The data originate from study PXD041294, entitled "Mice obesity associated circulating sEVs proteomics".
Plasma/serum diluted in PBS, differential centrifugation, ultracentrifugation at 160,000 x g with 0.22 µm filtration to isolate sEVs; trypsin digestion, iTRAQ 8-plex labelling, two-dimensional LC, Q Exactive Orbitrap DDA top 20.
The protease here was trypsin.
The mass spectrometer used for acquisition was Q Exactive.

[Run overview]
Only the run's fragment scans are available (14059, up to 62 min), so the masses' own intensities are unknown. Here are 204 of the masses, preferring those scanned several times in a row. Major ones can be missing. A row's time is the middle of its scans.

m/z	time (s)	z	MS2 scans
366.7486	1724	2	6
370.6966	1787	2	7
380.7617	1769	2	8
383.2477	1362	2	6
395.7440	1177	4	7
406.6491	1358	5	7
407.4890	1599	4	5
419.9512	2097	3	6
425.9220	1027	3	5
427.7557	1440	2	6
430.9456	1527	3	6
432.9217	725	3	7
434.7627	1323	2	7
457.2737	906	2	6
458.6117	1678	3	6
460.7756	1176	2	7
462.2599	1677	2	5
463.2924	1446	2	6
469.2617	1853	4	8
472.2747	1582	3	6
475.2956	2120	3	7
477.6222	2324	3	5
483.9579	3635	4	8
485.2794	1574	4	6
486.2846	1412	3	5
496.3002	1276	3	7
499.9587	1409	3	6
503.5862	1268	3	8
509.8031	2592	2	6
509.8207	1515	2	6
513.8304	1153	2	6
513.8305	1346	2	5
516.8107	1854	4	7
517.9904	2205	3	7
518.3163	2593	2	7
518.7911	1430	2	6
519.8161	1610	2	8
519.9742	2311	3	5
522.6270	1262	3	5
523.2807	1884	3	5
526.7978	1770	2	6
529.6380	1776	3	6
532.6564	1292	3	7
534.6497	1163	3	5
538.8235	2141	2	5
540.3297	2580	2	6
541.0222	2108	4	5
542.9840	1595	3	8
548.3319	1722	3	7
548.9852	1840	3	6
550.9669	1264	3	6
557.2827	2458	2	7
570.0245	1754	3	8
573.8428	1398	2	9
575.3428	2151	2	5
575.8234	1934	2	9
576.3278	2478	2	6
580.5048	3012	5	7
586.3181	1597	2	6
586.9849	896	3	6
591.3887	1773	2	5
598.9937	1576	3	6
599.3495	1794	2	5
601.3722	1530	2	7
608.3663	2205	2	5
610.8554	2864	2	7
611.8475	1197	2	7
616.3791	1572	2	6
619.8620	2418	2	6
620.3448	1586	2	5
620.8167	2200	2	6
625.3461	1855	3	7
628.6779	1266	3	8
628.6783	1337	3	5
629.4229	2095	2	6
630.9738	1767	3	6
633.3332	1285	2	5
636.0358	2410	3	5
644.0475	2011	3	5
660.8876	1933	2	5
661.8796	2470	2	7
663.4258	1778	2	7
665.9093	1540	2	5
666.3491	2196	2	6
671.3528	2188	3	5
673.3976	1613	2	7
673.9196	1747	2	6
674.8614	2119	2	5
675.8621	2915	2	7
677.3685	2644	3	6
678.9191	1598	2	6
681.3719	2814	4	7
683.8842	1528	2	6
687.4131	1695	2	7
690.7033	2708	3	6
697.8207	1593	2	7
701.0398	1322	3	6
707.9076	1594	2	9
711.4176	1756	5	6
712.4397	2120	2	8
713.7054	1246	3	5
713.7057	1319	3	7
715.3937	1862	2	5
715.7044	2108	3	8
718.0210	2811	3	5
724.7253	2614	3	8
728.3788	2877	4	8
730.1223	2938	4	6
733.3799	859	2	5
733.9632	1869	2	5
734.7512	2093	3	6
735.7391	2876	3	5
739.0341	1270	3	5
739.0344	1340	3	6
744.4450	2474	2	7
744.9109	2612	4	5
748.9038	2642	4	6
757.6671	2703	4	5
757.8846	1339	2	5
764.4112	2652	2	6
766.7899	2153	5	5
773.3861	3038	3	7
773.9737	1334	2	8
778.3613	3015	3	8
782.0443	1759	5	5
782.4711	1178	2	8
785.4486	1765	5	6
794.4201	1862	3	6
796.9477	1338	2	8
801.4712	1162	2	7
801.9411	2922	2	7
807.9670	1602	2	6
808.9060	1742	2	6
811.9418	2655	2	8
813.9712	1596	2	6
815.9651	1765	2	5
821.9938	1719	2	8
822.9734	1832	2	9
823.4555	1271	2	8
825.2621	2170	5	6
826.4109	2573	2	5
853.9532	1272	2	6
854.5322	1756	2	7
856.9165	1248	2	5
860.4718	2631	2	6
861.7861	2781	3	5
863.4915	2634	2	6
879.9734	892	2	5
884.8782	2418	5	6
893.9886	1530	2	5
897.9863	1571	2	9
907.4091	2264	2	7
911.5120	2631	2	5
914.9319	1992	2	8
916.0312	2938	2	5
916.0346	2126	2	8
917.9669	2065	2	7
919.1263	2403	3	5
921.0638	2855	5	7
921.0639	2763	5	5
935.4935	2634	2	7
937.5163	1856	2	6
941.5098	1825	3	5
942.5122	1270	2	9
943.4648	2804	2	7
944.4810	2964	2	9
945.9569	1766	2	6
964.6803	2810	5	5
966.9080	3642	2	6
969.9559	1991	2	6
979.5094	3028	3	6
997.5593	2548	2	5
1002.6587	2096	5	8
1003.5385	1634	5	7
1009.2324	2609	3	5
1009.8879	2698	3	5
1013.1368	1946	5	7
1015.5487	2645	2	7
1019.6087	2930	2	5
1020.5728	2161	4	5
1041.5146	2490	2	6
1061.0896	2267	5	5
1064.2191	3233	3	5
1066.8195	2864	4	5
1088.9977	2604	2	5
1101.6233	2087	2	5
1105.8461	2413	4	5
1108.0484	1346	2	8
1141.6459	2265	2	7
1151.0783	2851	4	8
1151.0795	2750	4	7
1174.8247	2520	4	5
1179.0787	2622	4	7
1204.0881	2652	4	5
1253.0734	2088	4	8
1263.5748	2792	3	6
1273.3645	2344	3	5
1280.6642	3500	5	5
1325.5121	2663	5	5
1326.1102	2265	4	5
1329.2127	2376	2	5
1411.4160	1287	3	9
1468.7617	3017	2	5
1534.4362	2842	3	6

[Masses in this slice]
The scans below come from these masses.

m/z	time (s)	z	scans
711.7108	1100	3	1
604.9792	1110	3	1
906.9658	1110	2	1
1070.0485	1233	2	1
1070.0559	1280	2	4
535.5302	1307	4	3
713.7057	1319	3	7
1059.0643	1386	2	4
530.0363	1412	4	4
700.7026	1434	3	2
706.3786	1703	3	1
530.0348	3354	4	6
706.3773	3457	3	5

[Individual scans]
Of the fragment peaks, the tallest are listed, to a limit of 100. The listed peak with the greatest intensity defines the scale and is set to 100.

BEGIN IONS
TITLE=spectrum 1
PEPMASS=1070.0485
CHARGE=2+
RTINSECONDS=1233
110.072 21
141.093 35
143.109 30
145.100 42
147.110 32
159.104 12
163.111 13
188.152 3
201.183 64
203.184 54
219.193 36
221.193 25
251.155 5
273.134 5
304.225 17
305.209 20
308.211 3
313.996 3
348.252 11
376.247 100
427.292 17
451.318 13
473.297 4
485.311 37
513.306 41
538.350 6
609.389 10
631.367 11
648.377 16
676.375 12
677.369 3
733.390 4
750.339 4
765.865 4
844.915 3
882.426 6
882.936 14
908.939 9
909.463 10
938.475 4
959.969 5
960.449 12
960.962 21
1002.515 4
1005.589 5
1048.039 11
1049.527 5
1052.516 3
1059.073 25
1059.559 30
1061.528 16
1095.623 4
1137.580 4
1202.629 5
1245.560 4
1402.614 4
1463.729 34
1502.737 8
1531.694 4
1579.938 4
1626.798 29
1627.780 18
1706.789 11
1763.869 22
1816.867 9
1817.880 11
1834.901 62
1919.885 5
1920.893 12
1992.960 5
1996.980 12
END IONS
Possible identities:
1. [iTRAQ8plex]-AHYGGFTVQNEASK[iTRAQ8plex] with a sodium ion in place of a proton (+21.982 Da); the site is not settled (fairly high, 90%)
Fragment ions:
ion	m/z
y(1)	451.32
y(2)	538.35
y(3)	609.39
y(6)	1002.52
y(8)	1202.63
y(11)	1463.73
y(12)	1626.80
y(13)	1763.87
y(13)++	882.43
b(1)	376.25
b(2)	513.31
b(3)	676.38
b(4)	733.39
b(8)	1137.58
b(11)++	765.87
b(13)++	844.92
a(1)	348.25
a(2)	485.31
a(3)	648.38
prec-NH3++	1061.53
imm H	110.07

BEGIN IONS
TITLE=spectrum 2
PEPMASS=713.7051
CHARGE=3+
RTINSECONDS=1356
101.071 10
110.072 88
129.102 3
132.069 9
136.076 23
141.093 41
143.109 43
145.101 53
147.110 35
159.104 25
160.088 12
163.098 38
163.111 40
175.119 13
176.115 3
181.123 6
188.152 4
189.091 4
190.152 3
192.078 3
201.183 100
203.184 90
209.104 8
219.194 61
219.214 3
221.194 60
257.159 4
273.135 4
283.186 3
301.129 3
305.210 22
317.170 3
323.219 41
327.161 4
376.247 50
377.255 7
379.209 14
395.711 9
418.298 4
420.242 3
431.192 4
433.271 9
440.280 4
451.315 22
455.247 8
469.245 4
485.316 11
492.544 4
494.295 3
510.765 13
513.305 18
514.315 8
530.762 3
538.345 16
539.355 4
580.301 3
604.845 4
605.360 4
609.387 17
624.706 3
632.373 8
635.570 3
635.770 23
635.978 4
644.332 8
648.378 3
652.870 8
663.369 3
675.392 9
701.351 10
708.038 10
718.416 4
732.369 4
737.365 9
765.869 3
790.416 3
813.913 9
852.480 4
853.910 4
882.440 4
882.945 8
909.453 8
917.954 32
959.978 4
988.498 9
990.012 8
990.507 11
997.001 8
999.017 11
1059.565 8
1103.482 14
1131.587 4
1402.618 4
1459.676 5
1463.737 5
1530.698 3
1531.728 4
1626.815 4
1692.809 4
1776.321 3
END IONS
Possible identities: unknown

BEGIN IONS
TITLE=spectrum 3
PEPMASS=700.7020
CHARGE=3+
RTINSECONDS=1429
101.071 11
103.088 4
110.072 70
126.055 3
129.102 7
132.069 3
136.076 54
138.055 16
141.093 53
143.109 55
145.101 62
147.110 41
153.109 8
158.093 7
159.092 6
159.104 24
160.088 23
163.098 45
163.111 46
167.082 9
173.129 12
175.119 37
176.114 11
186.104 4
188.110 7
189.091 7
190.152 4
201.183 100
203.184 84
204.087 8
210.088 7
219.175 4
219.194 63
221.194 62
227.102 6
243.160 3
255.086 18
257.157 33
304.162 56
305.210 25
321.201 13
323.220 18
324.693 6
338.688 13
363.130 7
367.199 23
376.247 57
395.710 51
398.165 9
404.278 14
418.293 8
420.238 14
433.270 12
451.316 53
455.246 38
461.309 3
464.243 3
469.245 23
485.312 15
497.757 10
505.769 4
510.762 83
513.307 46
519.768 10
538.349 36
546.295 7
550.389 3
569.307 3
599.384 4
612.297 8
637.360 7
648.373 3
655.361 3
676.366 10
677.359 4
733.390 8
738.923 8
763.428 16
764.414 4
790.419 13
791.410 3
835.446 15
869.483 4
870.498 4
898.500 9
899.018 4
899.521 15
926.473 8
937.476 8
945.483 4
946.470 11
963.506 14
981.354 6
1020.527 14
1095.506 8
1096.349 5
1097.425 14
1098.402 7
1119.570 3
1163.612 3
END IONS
Compared with scan 1, this peptide measures about 39.00 Da lighter. The peaks in common include scan 1's b(1), b(2), b(3), b(4), y(1) and y(2). Shifted by that mass: that scan's y(6) to 963.51, y(8) to 1163.61.
Possible identities:
1. [iTRAQ8plex]-AHYGGFTVQN[Ammonia-loss]EASK[iTRAQ8plex] (medium, 70%)
Fragment ions:
ion	m/z
y(1)	451.32
y(2)	538.35
y(5)	835.45
y(6)	963.51
y(8)	1163.61
b(1)	376.25
b(2)	513.31
b(2)++	257.16
b(3)	676.37
b(3)++	338.69
b(4)	733.39
b(4)++	367.20
b(5)	790.42
b(5)++	395.71
b(6)	937.48
b(6)++	469.25
b(7)++	519.77
b(8)++	569.31
y(6)-H2O	945.48
y(6)-NH3	946.47
b(7)-H2O	1020.53
b(7)-H2O++	510.76
b(8)-H2O	1119.57
a(2)	485.31
a(3)	648.37
imm Q	101.07
imm H	110.07
imm Y	136.08
intact tag	305.21

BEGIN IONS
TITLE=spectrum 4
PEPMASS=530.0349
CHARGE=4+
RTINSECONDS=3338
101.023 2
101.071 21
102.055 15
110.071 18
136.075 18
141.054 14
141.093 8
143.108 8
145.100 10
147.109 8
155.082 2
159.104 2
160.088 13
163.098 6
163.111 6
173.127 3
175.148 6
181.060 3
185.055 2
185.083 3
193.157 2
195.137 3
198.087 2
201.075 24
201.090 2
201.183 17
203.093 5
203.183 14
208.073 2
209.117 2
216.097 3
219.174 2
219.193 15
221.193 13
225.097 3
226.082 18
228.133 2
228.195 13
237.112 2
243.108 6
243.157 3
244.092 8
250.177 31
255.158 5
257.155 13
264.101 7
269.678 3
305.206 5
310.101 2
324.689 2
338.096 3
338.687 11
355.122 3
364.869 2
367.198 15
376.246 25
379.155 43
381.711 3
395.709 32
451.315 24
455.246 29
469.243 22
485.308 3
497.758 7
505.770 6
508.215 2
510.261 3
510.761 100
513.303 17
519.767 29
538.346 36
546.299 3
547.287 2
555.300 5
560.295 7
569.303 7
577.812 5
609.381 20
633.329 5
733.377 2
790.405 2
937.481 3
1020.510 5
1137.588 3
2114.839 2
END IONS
Relative to scan 1, this peptide measures about 21.97 Da lighter. The peaks in common include that scan's b(1), b(2), b(8), y(1), y(2) and y(3).
Possible identities:
1. [iTRAQ8plex]-AHYGGFTVQNEASK[iTRAQ8plex] (high, 99%)
Fragment ions:
ion	m/z
y(1)	451.32
y(2)	538.35
y(2)++	269.68
y(3)	609.38
b(1)	376.25
b(2)	513.30
b(2)++	257.16
b(3)++	338.69
b(4)++	367.20
b(5)	790.41
b(5)++	395.71
b(6)	937.48
b(6)++	469.24
b(7)++	519.77
b(8)	1137.59
b(8)++	569.30
b(9)++	633.33
b(7)-H2O	1020.51
b(7)-H2O++	510.76
b(8)-H2O++	560.30
a(2)	485.31
internal-NE-CO	216.10
internal-NE-H2O	226.08
internal-VQ	228.13
internal-QN	243.11
internal-NE	244.09
imm Q	101.07
imm E	102.06
imm H	110.07
imm Y	136.08

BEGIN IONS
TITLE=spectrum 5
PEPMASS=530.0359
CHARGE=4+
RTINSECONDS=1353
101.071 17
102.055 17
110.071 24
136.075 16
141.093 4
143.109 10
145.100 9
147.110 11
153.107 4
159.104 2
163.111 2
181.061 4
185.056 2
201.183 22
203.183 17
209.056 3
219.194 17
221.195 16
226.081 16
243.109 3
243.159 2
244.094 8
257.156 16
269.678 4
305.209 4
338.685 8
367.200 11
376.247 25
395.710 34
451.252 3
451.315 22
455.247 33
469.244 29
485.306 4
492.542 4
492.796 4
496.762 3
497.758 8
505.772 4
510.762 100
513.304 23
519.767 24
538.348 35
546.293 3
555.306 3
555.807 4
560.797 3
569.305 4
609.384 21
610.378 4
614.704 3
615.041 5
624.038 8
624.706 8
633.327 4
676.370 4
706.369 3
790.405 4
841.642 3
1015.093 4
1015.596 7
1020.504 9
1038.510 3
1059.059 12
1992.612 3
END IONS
Same precursor as scan 4, but 33 min earlier. Shared peaks include that scan's b(6)++, b(7)++, b(8)++, b(9)++, y(1), y(2), y(2)++ and y(3).
Possible identities:
1. [iTRAQ8plex]-AHYGGFTVQNEASK[iTRAQ8plex] (high, 99%)
Fragment ions:
ion	m/z
y(1)	451.32
y(2)	538.35
y(2)++	269.68
y(3)	609.38
b(1)	376.25
b(2)	513.30
b(2)++	257.16
b(3)	676.37
b(3)++	338.69
b(4)++	367.20
b(5)	790.41
b(5)++	395.71
b(6)++	469.24
b(7)++	519.77
b(8)++	569.31
b(9)++	633.33
b(7)-H2O	1020.50
b(7)-H2O++	510.76
a(2)	485.31
prec++	1059.06
internal-NE-H2O	226.08
internal-QN	243.11
internal-NE	244.09
imm Q	101.07
imm E	102.06
imm H	110.07
imm Y	136.08
intact tag	305.21

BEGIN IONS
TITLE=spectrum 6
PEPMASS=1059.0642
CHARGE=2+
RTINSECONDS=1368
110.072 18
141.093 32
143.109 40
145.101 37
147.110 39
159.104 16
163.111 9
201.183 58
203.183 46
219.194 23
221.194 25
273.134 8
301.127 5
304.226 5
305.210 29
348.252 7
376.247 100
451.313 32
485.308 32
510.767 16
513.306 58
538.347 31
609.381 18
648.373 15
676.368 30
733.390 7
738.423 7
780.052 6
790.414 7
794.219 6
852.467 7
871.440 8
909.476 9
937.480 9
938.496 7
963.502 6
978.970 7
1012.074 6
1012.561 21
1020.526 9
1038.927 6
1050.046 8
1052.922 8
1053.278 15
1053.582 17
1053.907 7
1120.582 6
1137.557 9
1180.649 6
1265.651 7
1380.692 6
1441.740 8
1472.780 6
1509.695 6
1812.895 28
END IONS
Same neutral mass as scan 5, in a different charge state and at about the same time. The peaks in common include scan 5's b(1), b(2), b(3), b(5), y(1), y(2) and y(3).
Possible identities:
1. [iTRAQ8plex]-AHYGGFTVQNEASK[iTRAQ8plex] (high, 99%)
Fragment ions:
ion	m/z
y(1)	451.31
y(2)	538.35
y(3)	609.38
y(4)	738.42
y(5)	852.47
y(8)	1180.65
y(11)	1441.74
y(13)++	871.44
b(1)	376.25
b(2)	513.31
b(3)	676.37
b(4)	733.39
b(5)	790.41
b(6)	937.48
b(9)	1265.65
y(6)-NH3	963.50
b(7)-H2O	1020.53
b(7)-H2O++	510.77
a(1)	348.25
a(2)	485.31
a(3)	648.37
prec-H2O++	1050.05
internal-HY-CO	273.13
internal-HY	301.13
imm H	110.07
intact tag	305.21

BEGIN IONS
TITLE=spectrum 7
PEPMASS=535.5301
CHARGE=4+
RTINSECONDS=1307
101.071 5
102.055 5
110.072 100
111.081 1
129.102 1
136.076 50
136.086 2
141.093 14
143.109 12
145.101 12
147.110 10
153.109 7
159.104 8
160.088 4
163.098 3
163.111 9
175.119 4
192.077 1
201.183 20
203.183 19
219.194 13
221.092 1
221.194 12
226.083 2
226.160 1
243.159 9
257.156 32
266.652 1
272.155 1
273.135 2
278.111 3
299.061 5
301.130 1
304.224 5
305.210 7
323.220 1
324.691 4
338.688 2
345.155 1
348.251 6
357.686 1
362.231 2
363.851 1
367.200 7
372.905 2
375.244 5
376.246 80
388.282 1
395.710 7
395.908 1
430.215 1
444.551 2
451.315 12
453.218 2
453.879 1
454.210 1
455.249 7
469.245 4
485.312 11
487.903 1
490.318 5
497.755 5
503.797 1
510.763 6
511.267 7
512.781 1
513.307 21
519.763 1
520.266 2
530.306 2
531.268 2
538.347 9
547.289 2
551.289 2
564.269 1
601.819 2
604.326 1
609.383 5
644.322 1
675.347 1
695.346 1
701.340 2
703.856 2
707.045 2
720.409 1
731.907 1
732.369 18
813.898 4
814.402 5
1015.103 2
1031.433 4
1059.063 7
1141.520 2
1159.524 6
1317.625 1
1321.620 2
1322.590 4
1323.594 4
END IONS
Possible identities: unidentified

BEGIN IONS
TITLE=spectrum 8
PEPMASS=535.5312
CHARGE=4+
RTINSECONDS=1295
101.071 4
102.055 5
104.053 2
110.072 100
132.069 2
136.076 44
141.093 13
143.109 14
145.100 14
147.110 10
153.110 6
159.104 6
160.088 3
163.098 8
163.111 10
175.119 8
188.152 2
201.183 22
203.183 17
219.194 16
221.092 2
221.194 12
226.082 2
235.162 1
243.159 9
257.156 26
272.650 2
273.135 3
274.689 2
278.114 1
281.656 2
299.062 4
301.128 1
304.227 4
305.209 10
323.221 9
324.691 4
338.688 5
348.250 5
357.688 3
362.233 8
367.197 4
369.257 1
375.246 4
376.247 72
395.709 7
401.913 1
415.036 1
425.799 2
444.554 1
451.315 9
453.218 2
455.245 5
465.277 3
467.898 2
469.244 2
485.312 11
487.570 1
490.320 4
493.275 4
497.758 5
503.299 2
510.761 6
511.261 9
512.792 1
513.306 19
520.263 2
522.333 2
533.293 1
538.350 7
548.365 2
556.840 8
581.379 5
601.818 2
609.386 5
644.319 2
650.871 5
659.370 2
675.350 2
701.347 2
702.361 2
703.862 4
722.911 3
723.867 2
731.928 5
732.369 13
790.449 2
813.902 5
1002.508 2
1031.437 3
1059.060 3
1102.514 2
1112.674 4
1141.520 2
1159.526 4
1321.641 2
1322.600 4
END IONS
Possible identities: none found

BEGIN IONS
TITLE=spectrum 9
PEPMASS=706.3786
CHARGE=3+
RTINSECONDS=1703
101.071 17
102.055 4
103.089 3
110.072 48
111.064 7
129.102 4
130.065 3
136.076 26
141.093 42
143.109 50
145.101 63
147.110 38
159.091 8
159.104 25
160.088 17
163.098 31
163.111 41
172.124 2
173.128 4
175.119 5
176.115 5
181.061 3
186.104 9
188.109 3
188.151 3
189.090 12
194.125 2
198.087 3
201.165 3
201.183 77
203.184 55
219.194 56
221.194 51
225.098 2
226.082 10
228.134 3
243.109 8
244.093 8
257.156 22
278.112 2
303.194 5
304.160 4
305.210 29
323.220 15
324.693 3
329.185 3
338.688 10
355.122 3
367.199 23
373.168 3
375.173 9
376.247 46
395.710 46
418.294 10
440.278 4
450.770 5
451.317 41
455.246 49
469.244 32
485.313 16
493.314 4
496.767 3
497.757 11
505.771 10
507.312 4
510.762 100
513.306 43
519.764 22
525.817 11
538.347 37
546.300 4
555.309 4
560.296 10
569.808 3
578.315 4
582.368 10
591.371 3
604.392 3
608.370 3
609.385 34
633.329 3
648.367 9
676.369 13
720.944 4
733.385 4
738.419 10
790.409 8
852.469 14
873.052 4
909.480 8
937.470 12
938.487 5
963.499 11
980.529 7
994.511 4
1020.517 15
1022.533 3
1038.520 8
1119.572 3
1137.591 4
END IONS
Same neutral mass as scan 6, at another charge, but 6 min later. The peaks in common include scan 6's b(4), b(5), b(6), y(1), y(2), y(3), y(4) and y(5).
Possible identities:
1. [iTRAQ8plex]-AHYGGFTVQNEASK[iTRAQ8plex] (high, 99%)
Fragment ions:
ion	m/z
y(1)	451.32
y(2)	538.35
y(3)	609.39
y(4)	738.42
y(5)	852.47
y(6)	980.53
b(1)	376.25
b(2)	513.31
b(2)++	257.16
b(3)	676.37
b(3)++	338.69
b(4)	733.39
b(4)++	367.20
b(5)	790.41
b(5)++	395.71
b(6)	937.47
b(6)++	469.24
b(7)	1038.52
b(7)++	519.76
b(8)	1137.59
b(9)++	633.33
y(3)-H2O	591.37
y(6)-NH3	963.50
b(7)-H2O	1020.52
b(7)-H2O++	510.76
b(8)-H2O	1119.57
b(8)-H2O++	560.30
a(2)	485.31
a(3)	648.37
a(6)	909.48
internal-NE-H2O	226.08
internal-VQ	228.13
internal-QN	243.11
internal-NE	244.09
internal-YGG	278.11
imm Q	101.07
imm E	102.06
imm H	110.07
imm Y	136.08
intact tag	305.21

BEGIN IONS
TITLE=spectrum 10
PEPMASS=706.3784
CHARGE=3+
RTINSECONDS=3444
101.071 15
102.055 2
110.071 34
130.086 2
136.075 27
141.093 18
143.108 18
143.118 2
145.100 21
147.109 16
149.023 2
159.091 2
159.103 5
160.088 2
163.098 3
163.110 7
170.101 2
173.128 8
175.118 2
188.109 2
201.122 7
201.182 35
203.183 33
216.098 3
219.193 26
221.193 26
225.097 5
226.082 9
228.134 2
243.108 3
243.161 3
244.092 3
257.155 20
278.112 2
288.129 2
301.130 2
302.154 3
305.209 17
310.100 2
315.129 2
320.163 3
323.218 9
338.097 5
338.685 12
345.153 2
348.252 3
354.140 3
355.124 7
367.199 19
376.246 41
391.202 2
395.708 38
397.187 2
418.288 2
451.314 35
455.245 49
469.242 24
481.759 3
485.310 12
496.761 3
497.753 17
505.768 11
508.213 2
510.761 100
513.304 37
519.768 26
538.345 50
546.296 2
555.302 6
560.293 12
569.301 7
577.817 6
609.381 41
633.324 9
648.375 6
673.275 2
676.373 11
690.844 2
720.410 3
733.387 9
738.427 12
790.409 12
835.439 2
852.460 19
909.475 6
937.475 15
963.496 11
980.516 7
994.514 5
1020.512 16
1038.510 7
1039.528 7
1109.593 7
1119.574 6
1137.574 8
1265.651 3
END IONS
The same neutral mass as scan 6, in a different charge state, but 35 min later. The peaks in common include scan 6's b(5), b(6), b(9), y(1), y(2), y(3), y(4) and y(5).
Possible identities:
1. [iTRAQ8plex]-AHYGGFTVQNEASK[iTRAQ8plex] (high, 99%)
Fragment ions:
ion	m/z
y(1)	451.31
y(2)	538.35
y(3)	609.38
y(4)	738.43
y(5)	852.46
y(6)	980.52
b(1)	376.25
b(2)	513.30
b(2)++	257.16
b(3)	676.37
b(3)++	338.69
b(4)	733.39
b(4)++	367.20
b(5)	790.41
b(5)++	395.71
b(6)	937.48
b(6)++	469.24
b(7)	1038.51
b(7)++	519.77
b(8)	1137.57
b(8)++	569.30
b(9)	1265.65
b(9)++	633.32
y(4)-H2O	720.41
y(5)-NH3	835.44
y(6)-NH3	963.50
y(6)-H2O++	481.76
b(7)-H2O	1020.51
b(7)-H2O++	510.76
b(8)-H2O	1119.57
b(8)-H2O++	560.29
a(1)	348.25
a(2)	485.31
a(3)	648.38
a(6)	909.48
a(8)	1109.59
internal-TV-CO	173.13
internal-TV	201.12
internal-NE-CO	216.10
internal-NE-H2O	226.08
internal-VQ	228.13
internal-QN	243.11
internal-NE	244.09
internal-YGG	278.11
internal-NEA	315.13
imm Q	101.07
imm E	102.06
imm H	110.07
imm Y	136.08
intact tag	305.21

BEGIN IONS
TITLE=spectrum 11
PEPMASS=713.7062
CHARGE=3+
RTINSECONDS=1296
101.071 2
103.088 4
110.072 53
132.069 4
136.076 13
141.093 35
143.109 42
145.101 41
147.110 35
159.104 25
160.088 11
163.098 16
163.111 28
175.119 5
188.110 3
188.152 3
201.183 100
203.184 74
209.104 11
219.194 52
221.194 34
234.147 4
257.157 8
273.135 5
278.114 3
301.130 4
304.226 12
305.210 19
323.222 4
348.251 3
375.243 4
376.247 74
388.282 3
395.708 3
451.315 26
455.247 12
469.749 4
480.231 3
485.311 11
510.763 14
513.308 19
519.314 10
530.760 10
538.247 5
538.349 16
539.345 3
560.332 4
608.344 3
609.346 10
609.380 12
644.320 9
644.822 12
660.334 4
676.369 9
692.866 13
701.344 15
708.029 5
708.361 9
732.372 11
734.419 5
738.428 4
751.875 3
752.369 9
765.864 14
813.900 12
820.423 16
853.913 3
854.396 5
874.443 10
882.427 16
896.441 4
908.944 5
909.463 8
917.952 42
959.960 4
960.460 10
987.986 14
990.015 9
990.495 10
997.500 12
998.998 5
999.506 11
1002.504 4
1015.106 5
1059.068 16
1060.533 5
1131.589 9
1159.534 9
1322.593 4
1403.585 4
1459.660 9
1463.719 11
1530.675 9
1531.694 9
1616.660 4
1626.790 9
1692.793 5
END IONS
Possible identities: unidentified

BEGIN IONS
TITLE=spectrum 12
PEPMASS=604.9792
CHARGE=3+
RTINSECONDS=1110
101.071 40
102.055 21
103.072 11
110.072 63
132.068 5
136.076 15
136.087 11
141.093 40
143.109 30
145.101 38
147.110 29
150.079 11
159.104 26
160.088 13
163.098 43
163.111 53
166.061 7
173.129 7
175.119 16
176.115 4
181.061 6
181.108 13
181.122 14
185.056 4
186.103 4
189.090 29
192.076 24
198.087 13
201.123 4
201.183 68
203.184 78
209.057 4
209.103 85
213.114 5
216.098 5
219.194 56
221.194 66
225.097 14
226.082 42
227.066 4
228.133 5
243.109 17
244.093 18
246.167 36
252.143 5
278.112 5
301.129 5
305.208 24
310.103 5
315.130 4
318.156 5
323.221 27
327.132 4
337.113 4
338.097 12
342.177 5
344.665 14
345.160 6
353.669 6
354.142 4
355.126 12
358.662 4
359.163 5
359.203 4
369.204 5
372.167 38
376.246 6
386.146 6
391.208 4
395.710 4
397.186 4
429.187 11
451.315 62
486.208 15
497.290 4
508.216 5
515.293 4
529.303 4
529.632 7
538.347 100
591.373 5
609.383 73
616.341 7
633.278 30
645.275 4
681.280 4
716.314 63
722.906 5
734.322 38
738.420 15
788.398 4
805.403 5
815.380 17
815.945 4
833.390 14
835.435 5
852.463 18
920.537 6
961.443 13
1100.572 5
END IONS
Against scan 4, this peptide measures about 304.19 Da lighter. Recurring here: that scan's y(1), y(2) and y(3). Shifted by that mass: that scan's b(2) to 209.10, b(5) to 486.21, b(6) to 633.28, b(8) to 833.39.
Possible identities:
1. AHYGGFTVQNEASK[iTRAQ8plex] (high, 99%)
Fragment ions:
ion	m/z
y(1)	451.32
y(2)	538.35
y(3)	609.38
y(4)	738.42
y(5)	852.46
b(2)	209.10
b(3)	372.17
b(4)	429.19
b(5)	486.21
b(6)	633.28
b(7)	734.32
b(8)	833.39
b(9)	961.44
y(3)-H2O	591.37
y(5)-NH3	835.44
b(7)-H2O	716.31
b(7)-H2O++	358.66
b(8)-H2O	815.38
a(2)	181.11
internal-YGG	278.11
internal-NEA	315.13
internal-VQN	342.18
imm Q	101.07
imm E	102.06
imm H	110.07
imm Y	136.08

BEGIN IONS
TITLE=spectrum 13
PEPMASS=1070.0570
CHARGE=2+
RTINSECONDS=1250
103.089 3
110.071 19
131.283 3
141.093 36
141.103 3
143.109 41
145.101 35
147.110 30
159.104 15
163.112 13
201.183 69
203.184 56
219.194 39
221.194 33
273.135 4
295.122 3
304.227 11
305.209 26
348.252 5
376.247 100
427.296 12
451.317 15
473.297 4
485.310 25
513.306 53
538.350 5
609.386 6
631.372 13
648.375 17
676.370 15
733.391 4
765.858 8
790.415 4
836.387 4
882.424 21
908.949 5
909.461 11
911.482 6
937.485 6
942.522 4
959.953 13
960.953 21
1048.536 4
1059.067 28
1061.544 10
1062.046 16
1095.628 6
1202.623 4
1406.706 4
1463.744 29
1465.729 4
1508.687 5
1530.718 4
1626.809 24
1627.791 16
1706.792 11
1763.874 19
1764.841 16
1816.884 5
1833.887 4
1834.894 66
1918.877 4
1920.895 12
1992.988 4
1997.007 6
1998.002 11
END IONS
Same precursor as scan 1 and at about the same time. Recurring here: that scan's y(1), y(2), y(3), y(8), y(11), y(12), y(13) and y(13)++.
Possible identities:
1. [iTRAQ8plex]-AHYGGFTVQNEASK[iTRAQ8plex] with a sodium ion in place of a proton (+21.982 Da) (unlocalised) (fairly high, 90%)
Fragment ions:
ion	m/z
y(1)	451.32
y(2)	538.35
y(3)	609.39
y(8)	1202.62
y(10)	1406.71
y(11)	1463.74
y(12)	1626.81
y(13)	1763.87
y(13)++	882.42
b(1)	376.25
b(2)	513.31
b(3)	676.37
b(4)	733.39
b(5)	790.42
b(6)	937.49
b(11)	1530.72
b(11)++	765.86
b(13)-NH3++	836.39
a(1)	348.25
a(2)	485.31
a(3)	648.38
prec-NH3++	1061.54
imm H	110.07
intact tag	305.21
prec-NH3++ isotope	1062.05

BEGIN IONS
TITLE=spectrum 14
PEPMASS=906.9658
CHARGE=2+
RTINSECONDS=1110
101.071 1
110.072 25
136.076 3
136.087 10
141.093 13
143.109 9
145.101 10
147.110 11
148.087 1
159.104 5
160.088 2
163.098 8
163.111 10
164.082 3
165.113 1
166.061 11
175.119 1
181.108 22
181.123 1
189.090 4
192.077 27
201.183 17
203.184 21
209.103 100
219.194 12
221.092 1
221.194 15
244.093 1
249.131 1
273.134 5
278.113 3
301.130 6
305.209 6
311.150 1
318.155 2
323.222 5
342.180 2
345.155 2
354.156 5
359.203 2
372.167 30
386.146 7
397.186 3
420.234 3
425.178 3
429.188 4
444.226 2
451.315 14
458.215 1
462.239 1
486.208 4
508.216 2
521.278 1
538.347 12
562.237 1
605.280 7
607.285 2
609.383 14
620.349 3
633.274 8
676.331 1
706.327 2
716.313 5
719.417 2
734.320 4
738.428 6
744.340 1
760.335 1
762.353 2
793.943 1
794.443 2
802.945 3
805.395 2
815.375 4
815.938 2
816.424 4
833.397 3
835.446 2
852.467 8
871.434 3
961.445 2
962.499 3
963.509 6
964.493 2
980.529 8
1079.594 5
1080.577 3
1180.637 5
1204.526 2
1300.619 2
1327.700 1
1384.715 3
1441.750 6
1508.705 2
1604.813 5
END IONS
The same neutral mass as scan 12, at another charge and at about the same time. Shared peaks include scan 12's b(7), b(8), b(9), y(1), y(2), y(3), y(4) and y(5).
Possible identities:
1. AHYGGFTVQNEASK[iTRAQ8plex] (high, 99%)
Fragment ions:
ion	m/z
y(1)	451.32
y(2)	538.35
y(3)	609.38
y(4)	738.43
y(5)	852.47
y(6)	980.53
y(7)	1079.59
y(8)	1180.64
y(9)	1327.70
y(10)	1384.72
y(11)	1441.75
y(12)	1604.81
y(13)++	871.43
b(2)	209.10
b(3)	372.17
b(4)	429.19
b(5)	486.21
b(6)	633.27
b(7)	734.32
b(8)	833.40
b(9)	961.45
b(11)	1204.53
y(5)-NH3	835.45
y(6)-H2O	962.50
y(6)-NH3	963.51
b(3)-H2O	354.16
b(7)-H2O	716.31
b(8)-H2O	815.38
a(2)	181.11
a(5)	458.22
a(6)	605.28
a(7)	706.33
a(8)	805.40
internal-YG	221.09
internal-NE	244.09
internal-HY-CO	273.13
internal-YGG	278.11
internal-HY	301.13
internal-YGGF	425.18
imm Q	101.07
imm H	110.07
imm Y	136.08
intact tag	305.21

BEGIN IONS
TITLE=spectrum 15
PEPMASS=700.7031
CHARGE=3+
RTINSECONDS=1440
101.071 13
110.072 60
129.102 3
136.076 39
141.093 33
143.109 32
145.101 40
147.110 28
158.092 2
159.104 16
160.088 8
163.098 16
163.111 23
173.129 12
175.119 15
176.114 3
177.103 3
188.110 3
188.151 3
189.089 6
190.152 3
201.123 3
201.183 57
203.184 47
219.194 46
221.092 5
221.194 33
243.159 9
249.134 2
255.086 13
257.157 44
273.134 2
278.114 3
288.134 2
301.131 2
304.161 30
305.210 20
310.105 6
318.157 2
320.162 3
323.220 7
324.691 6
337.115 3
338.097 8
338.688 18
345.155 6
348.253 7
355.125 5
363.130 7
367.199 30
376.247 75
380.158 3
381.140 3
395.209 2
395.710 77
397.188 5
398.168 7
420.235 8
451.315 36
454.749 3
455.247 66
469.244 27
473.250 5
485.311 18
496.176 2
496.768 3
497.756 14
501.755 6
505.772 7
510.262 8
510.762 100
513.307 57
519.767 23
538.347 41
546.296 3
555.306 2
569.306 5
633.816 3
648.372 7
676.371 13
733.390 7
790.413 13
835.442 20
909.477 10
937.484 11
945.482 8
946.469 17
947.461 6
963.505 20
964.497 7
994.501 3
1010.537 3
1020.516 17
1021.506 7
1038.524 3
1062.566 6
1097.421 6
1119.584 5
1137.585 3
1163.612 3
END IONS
Relative to scan 4, the neutral mass is about 17.02 Da lighter. The peaks in common include that scan's b(5)++, b(6), b(6)++, b(7)++, b(8), b(8)++, y(1) and y(2).
Possible identities:
1. [iTRAQ8plex]-AHYGGFTVQN[Ammonia-loss]EASK[iTRAQ8plex] (medium, 70%)
Fragment ions:
ion	m/z
y(1)	451.32
y(2)	538.35
y(5)	835.44
y(6)	963.51
y(7)	1062.57
y(8)	1163.61
b(1)	376.25
b(2)	513.31
b(2)++	257.16
b(3)	676.37
b(3)++	338.69
b(4)	733.39
b(4)++	367.20
b(5)	790.41
b(5)++	395.71
b(6)	937.48
b(6)++	469.24
b(7)	1038.52
b(7)++	519.77
b(8)	1137.59
b(8)++	569.31
y(6)-H2O	945.48
y(6)-NH3	946.47
y(6)-H2O++	473.25
b(7)-H2O	1020.52
b(7)-H2O++	510.76
b(8)-H2O	1119.58
a(1)	348.25
a(2)	485.31
a(3)	648.37
a(7)	1010.54
internal-TV-CO	173.13
internal-TV	201.12
internal-YG	221.09
internal-HY-CO	273.13
internal-YGG	278.11
internal-HY	301.13
internal-QN[Ammonia-loss]E-H2O	337.12
internal-QN[Ammonia-loss]E	355.13
imm Q	101.07
imm H	110.07
imm Y	136.08
intact tag	305.21

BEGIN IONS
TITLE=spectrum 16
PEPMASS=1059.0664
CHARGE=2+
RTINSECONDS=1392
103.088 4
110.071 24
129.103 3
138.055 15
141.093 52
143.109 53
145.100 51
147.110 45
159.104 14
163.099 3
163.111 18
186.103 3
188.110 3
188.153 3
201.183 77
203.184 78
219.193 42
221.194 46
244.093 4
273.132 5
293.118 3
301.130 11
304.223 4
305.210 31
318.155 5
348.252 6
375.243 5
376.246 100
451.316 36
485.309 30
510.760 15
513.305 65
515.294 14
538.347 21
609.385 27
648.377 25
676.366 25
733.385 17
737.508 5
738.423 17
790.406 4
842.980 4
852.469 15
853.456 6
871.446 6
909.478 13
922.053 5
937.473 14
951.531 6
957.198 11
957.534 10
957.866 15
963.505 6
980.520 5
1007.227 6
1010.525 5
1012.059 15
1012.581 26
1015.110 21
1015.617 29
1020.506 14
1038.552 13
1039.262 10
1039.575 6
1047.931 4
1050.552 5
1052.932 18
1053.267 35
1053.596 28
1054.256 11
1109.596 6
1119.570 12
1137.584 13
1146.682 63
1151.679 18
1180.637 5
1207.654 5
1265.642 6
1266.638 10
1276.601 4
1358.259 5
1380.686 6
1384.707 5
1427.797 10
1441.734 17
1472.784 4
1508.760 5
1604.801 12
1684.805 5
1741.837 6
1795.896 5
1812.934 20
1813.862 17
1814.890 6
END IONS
The same neutral mass as scan 5, at another charge. The peaks in common include scan 5's b(1), b(2), b(3), b(5), y(1), y(2) and y(3).
Possible identities:
1. [iTRAQ8plex]-AHYGGFTVQNEASK[iTRAQ8plex] (high, 99%)
Fragment ions:
ion	m/z
y(1)	451.32
y(2)	538.35
y(3)	609.39
y(4)	738.42
y(5)	852.47
y(6)	980.52
y(8)	1180.64
y(10)	1384.71
y(11)	1441.73
y(12)	1604.80
y(13)	1741.84
y(13)++	871.45
b(1)	376.25
b(2)	513.31
b(3)	676.37
b(4)	733.39
b(5)	790.41
b(6)	937.47
b(8)	1137.58
b(9)	1265.64
b(11)	1508.76
y(6)-NH3	963.51
b(7)-H2O	1020.51
b(7)-H2O++	510.76
b(8)-H2O	1119.57
a(1)	348.25
a(2)	485.31
a(3)	648.38
a(6)	909.48
a(8)	1109.60
prec-NH3++	1050.55
imm H	110.07
intact tag	305.21

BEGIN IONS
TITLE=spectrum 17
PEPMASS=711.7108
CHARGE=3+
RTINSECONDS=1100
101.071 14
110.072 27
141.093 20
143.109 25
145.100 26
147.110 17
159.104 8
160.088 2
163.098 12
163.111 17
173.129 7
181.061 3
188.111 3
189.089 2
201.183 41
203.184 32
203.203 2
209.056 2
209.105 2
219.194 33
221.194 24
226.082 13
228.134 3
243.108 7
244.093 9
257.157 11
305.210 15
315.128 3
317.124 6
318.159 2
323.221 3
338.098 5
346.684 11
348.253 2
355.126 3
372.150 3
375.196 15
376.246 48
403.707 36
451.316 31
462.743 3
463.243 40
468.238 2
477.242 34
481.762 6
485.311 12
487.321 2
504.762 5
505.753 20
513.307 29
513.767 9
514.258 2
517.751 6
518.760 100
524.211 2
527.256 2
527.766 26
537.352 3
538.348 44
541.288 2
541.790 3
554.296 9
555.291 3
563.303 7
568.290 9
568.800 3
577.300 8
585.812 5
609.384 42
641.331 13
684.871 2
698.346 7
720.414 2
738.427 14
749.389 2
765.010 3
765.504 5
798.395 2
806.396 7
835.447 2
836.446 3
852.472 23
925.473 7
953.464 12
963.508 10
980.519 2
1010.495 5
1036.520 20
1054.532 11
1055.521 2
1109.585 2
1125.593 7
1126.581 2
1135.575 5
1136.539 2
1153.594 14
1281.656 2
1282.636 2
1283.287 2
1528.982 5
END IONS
Possible identities: none found

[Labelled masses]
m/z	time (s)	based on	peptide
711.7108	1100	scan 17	unassigned
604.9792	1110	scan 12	AHYGGFTVQNEASK[iTRAQ8plex]
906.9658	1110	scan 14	AHYGGFTVQNEASK[iTRAQ8plex]
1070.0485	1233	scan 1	[iTRAQ8plex]-AHYGGFTVQNEASK[iTRAQ8plex] plus a sodium ion in place of a proton (+21.982 Da), site not determined
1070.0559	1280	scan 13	[iTRAQ8plex]-AHYGGFTVQNEASK[iTRAQ8plex] with a sodium ion in place of a proton (+21.982 Da); the site is not settled
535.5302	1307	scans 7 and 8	unassigned
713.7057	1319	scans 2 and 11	unassigned
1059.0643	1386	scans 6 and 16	[iTRAQ8plex]-AHYGGFTVQNEASK[iTRAQ8plex]
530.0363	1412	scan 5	[iTRAQ8plex]-AHYGGFTVQNEASK[iTRAQ8plex]
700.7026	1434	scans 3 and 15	[iTRAQ8plex]-AHYGGFTVQN[Ammonia-loss]EASK[iTRAQ8plex] (uncertain)
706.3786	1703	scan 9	[iTRAQ8plex]-AHYGGFTVQNEASK[iTRAQ8plex]
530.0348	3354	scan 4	[iTRAQ8plex]-AHYGGFTVQNEASK[iTRAQ8plex]
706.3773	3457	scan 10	[iTRAQ8plex]-AHYGGFTVQNEASK[iTRAQ8plex]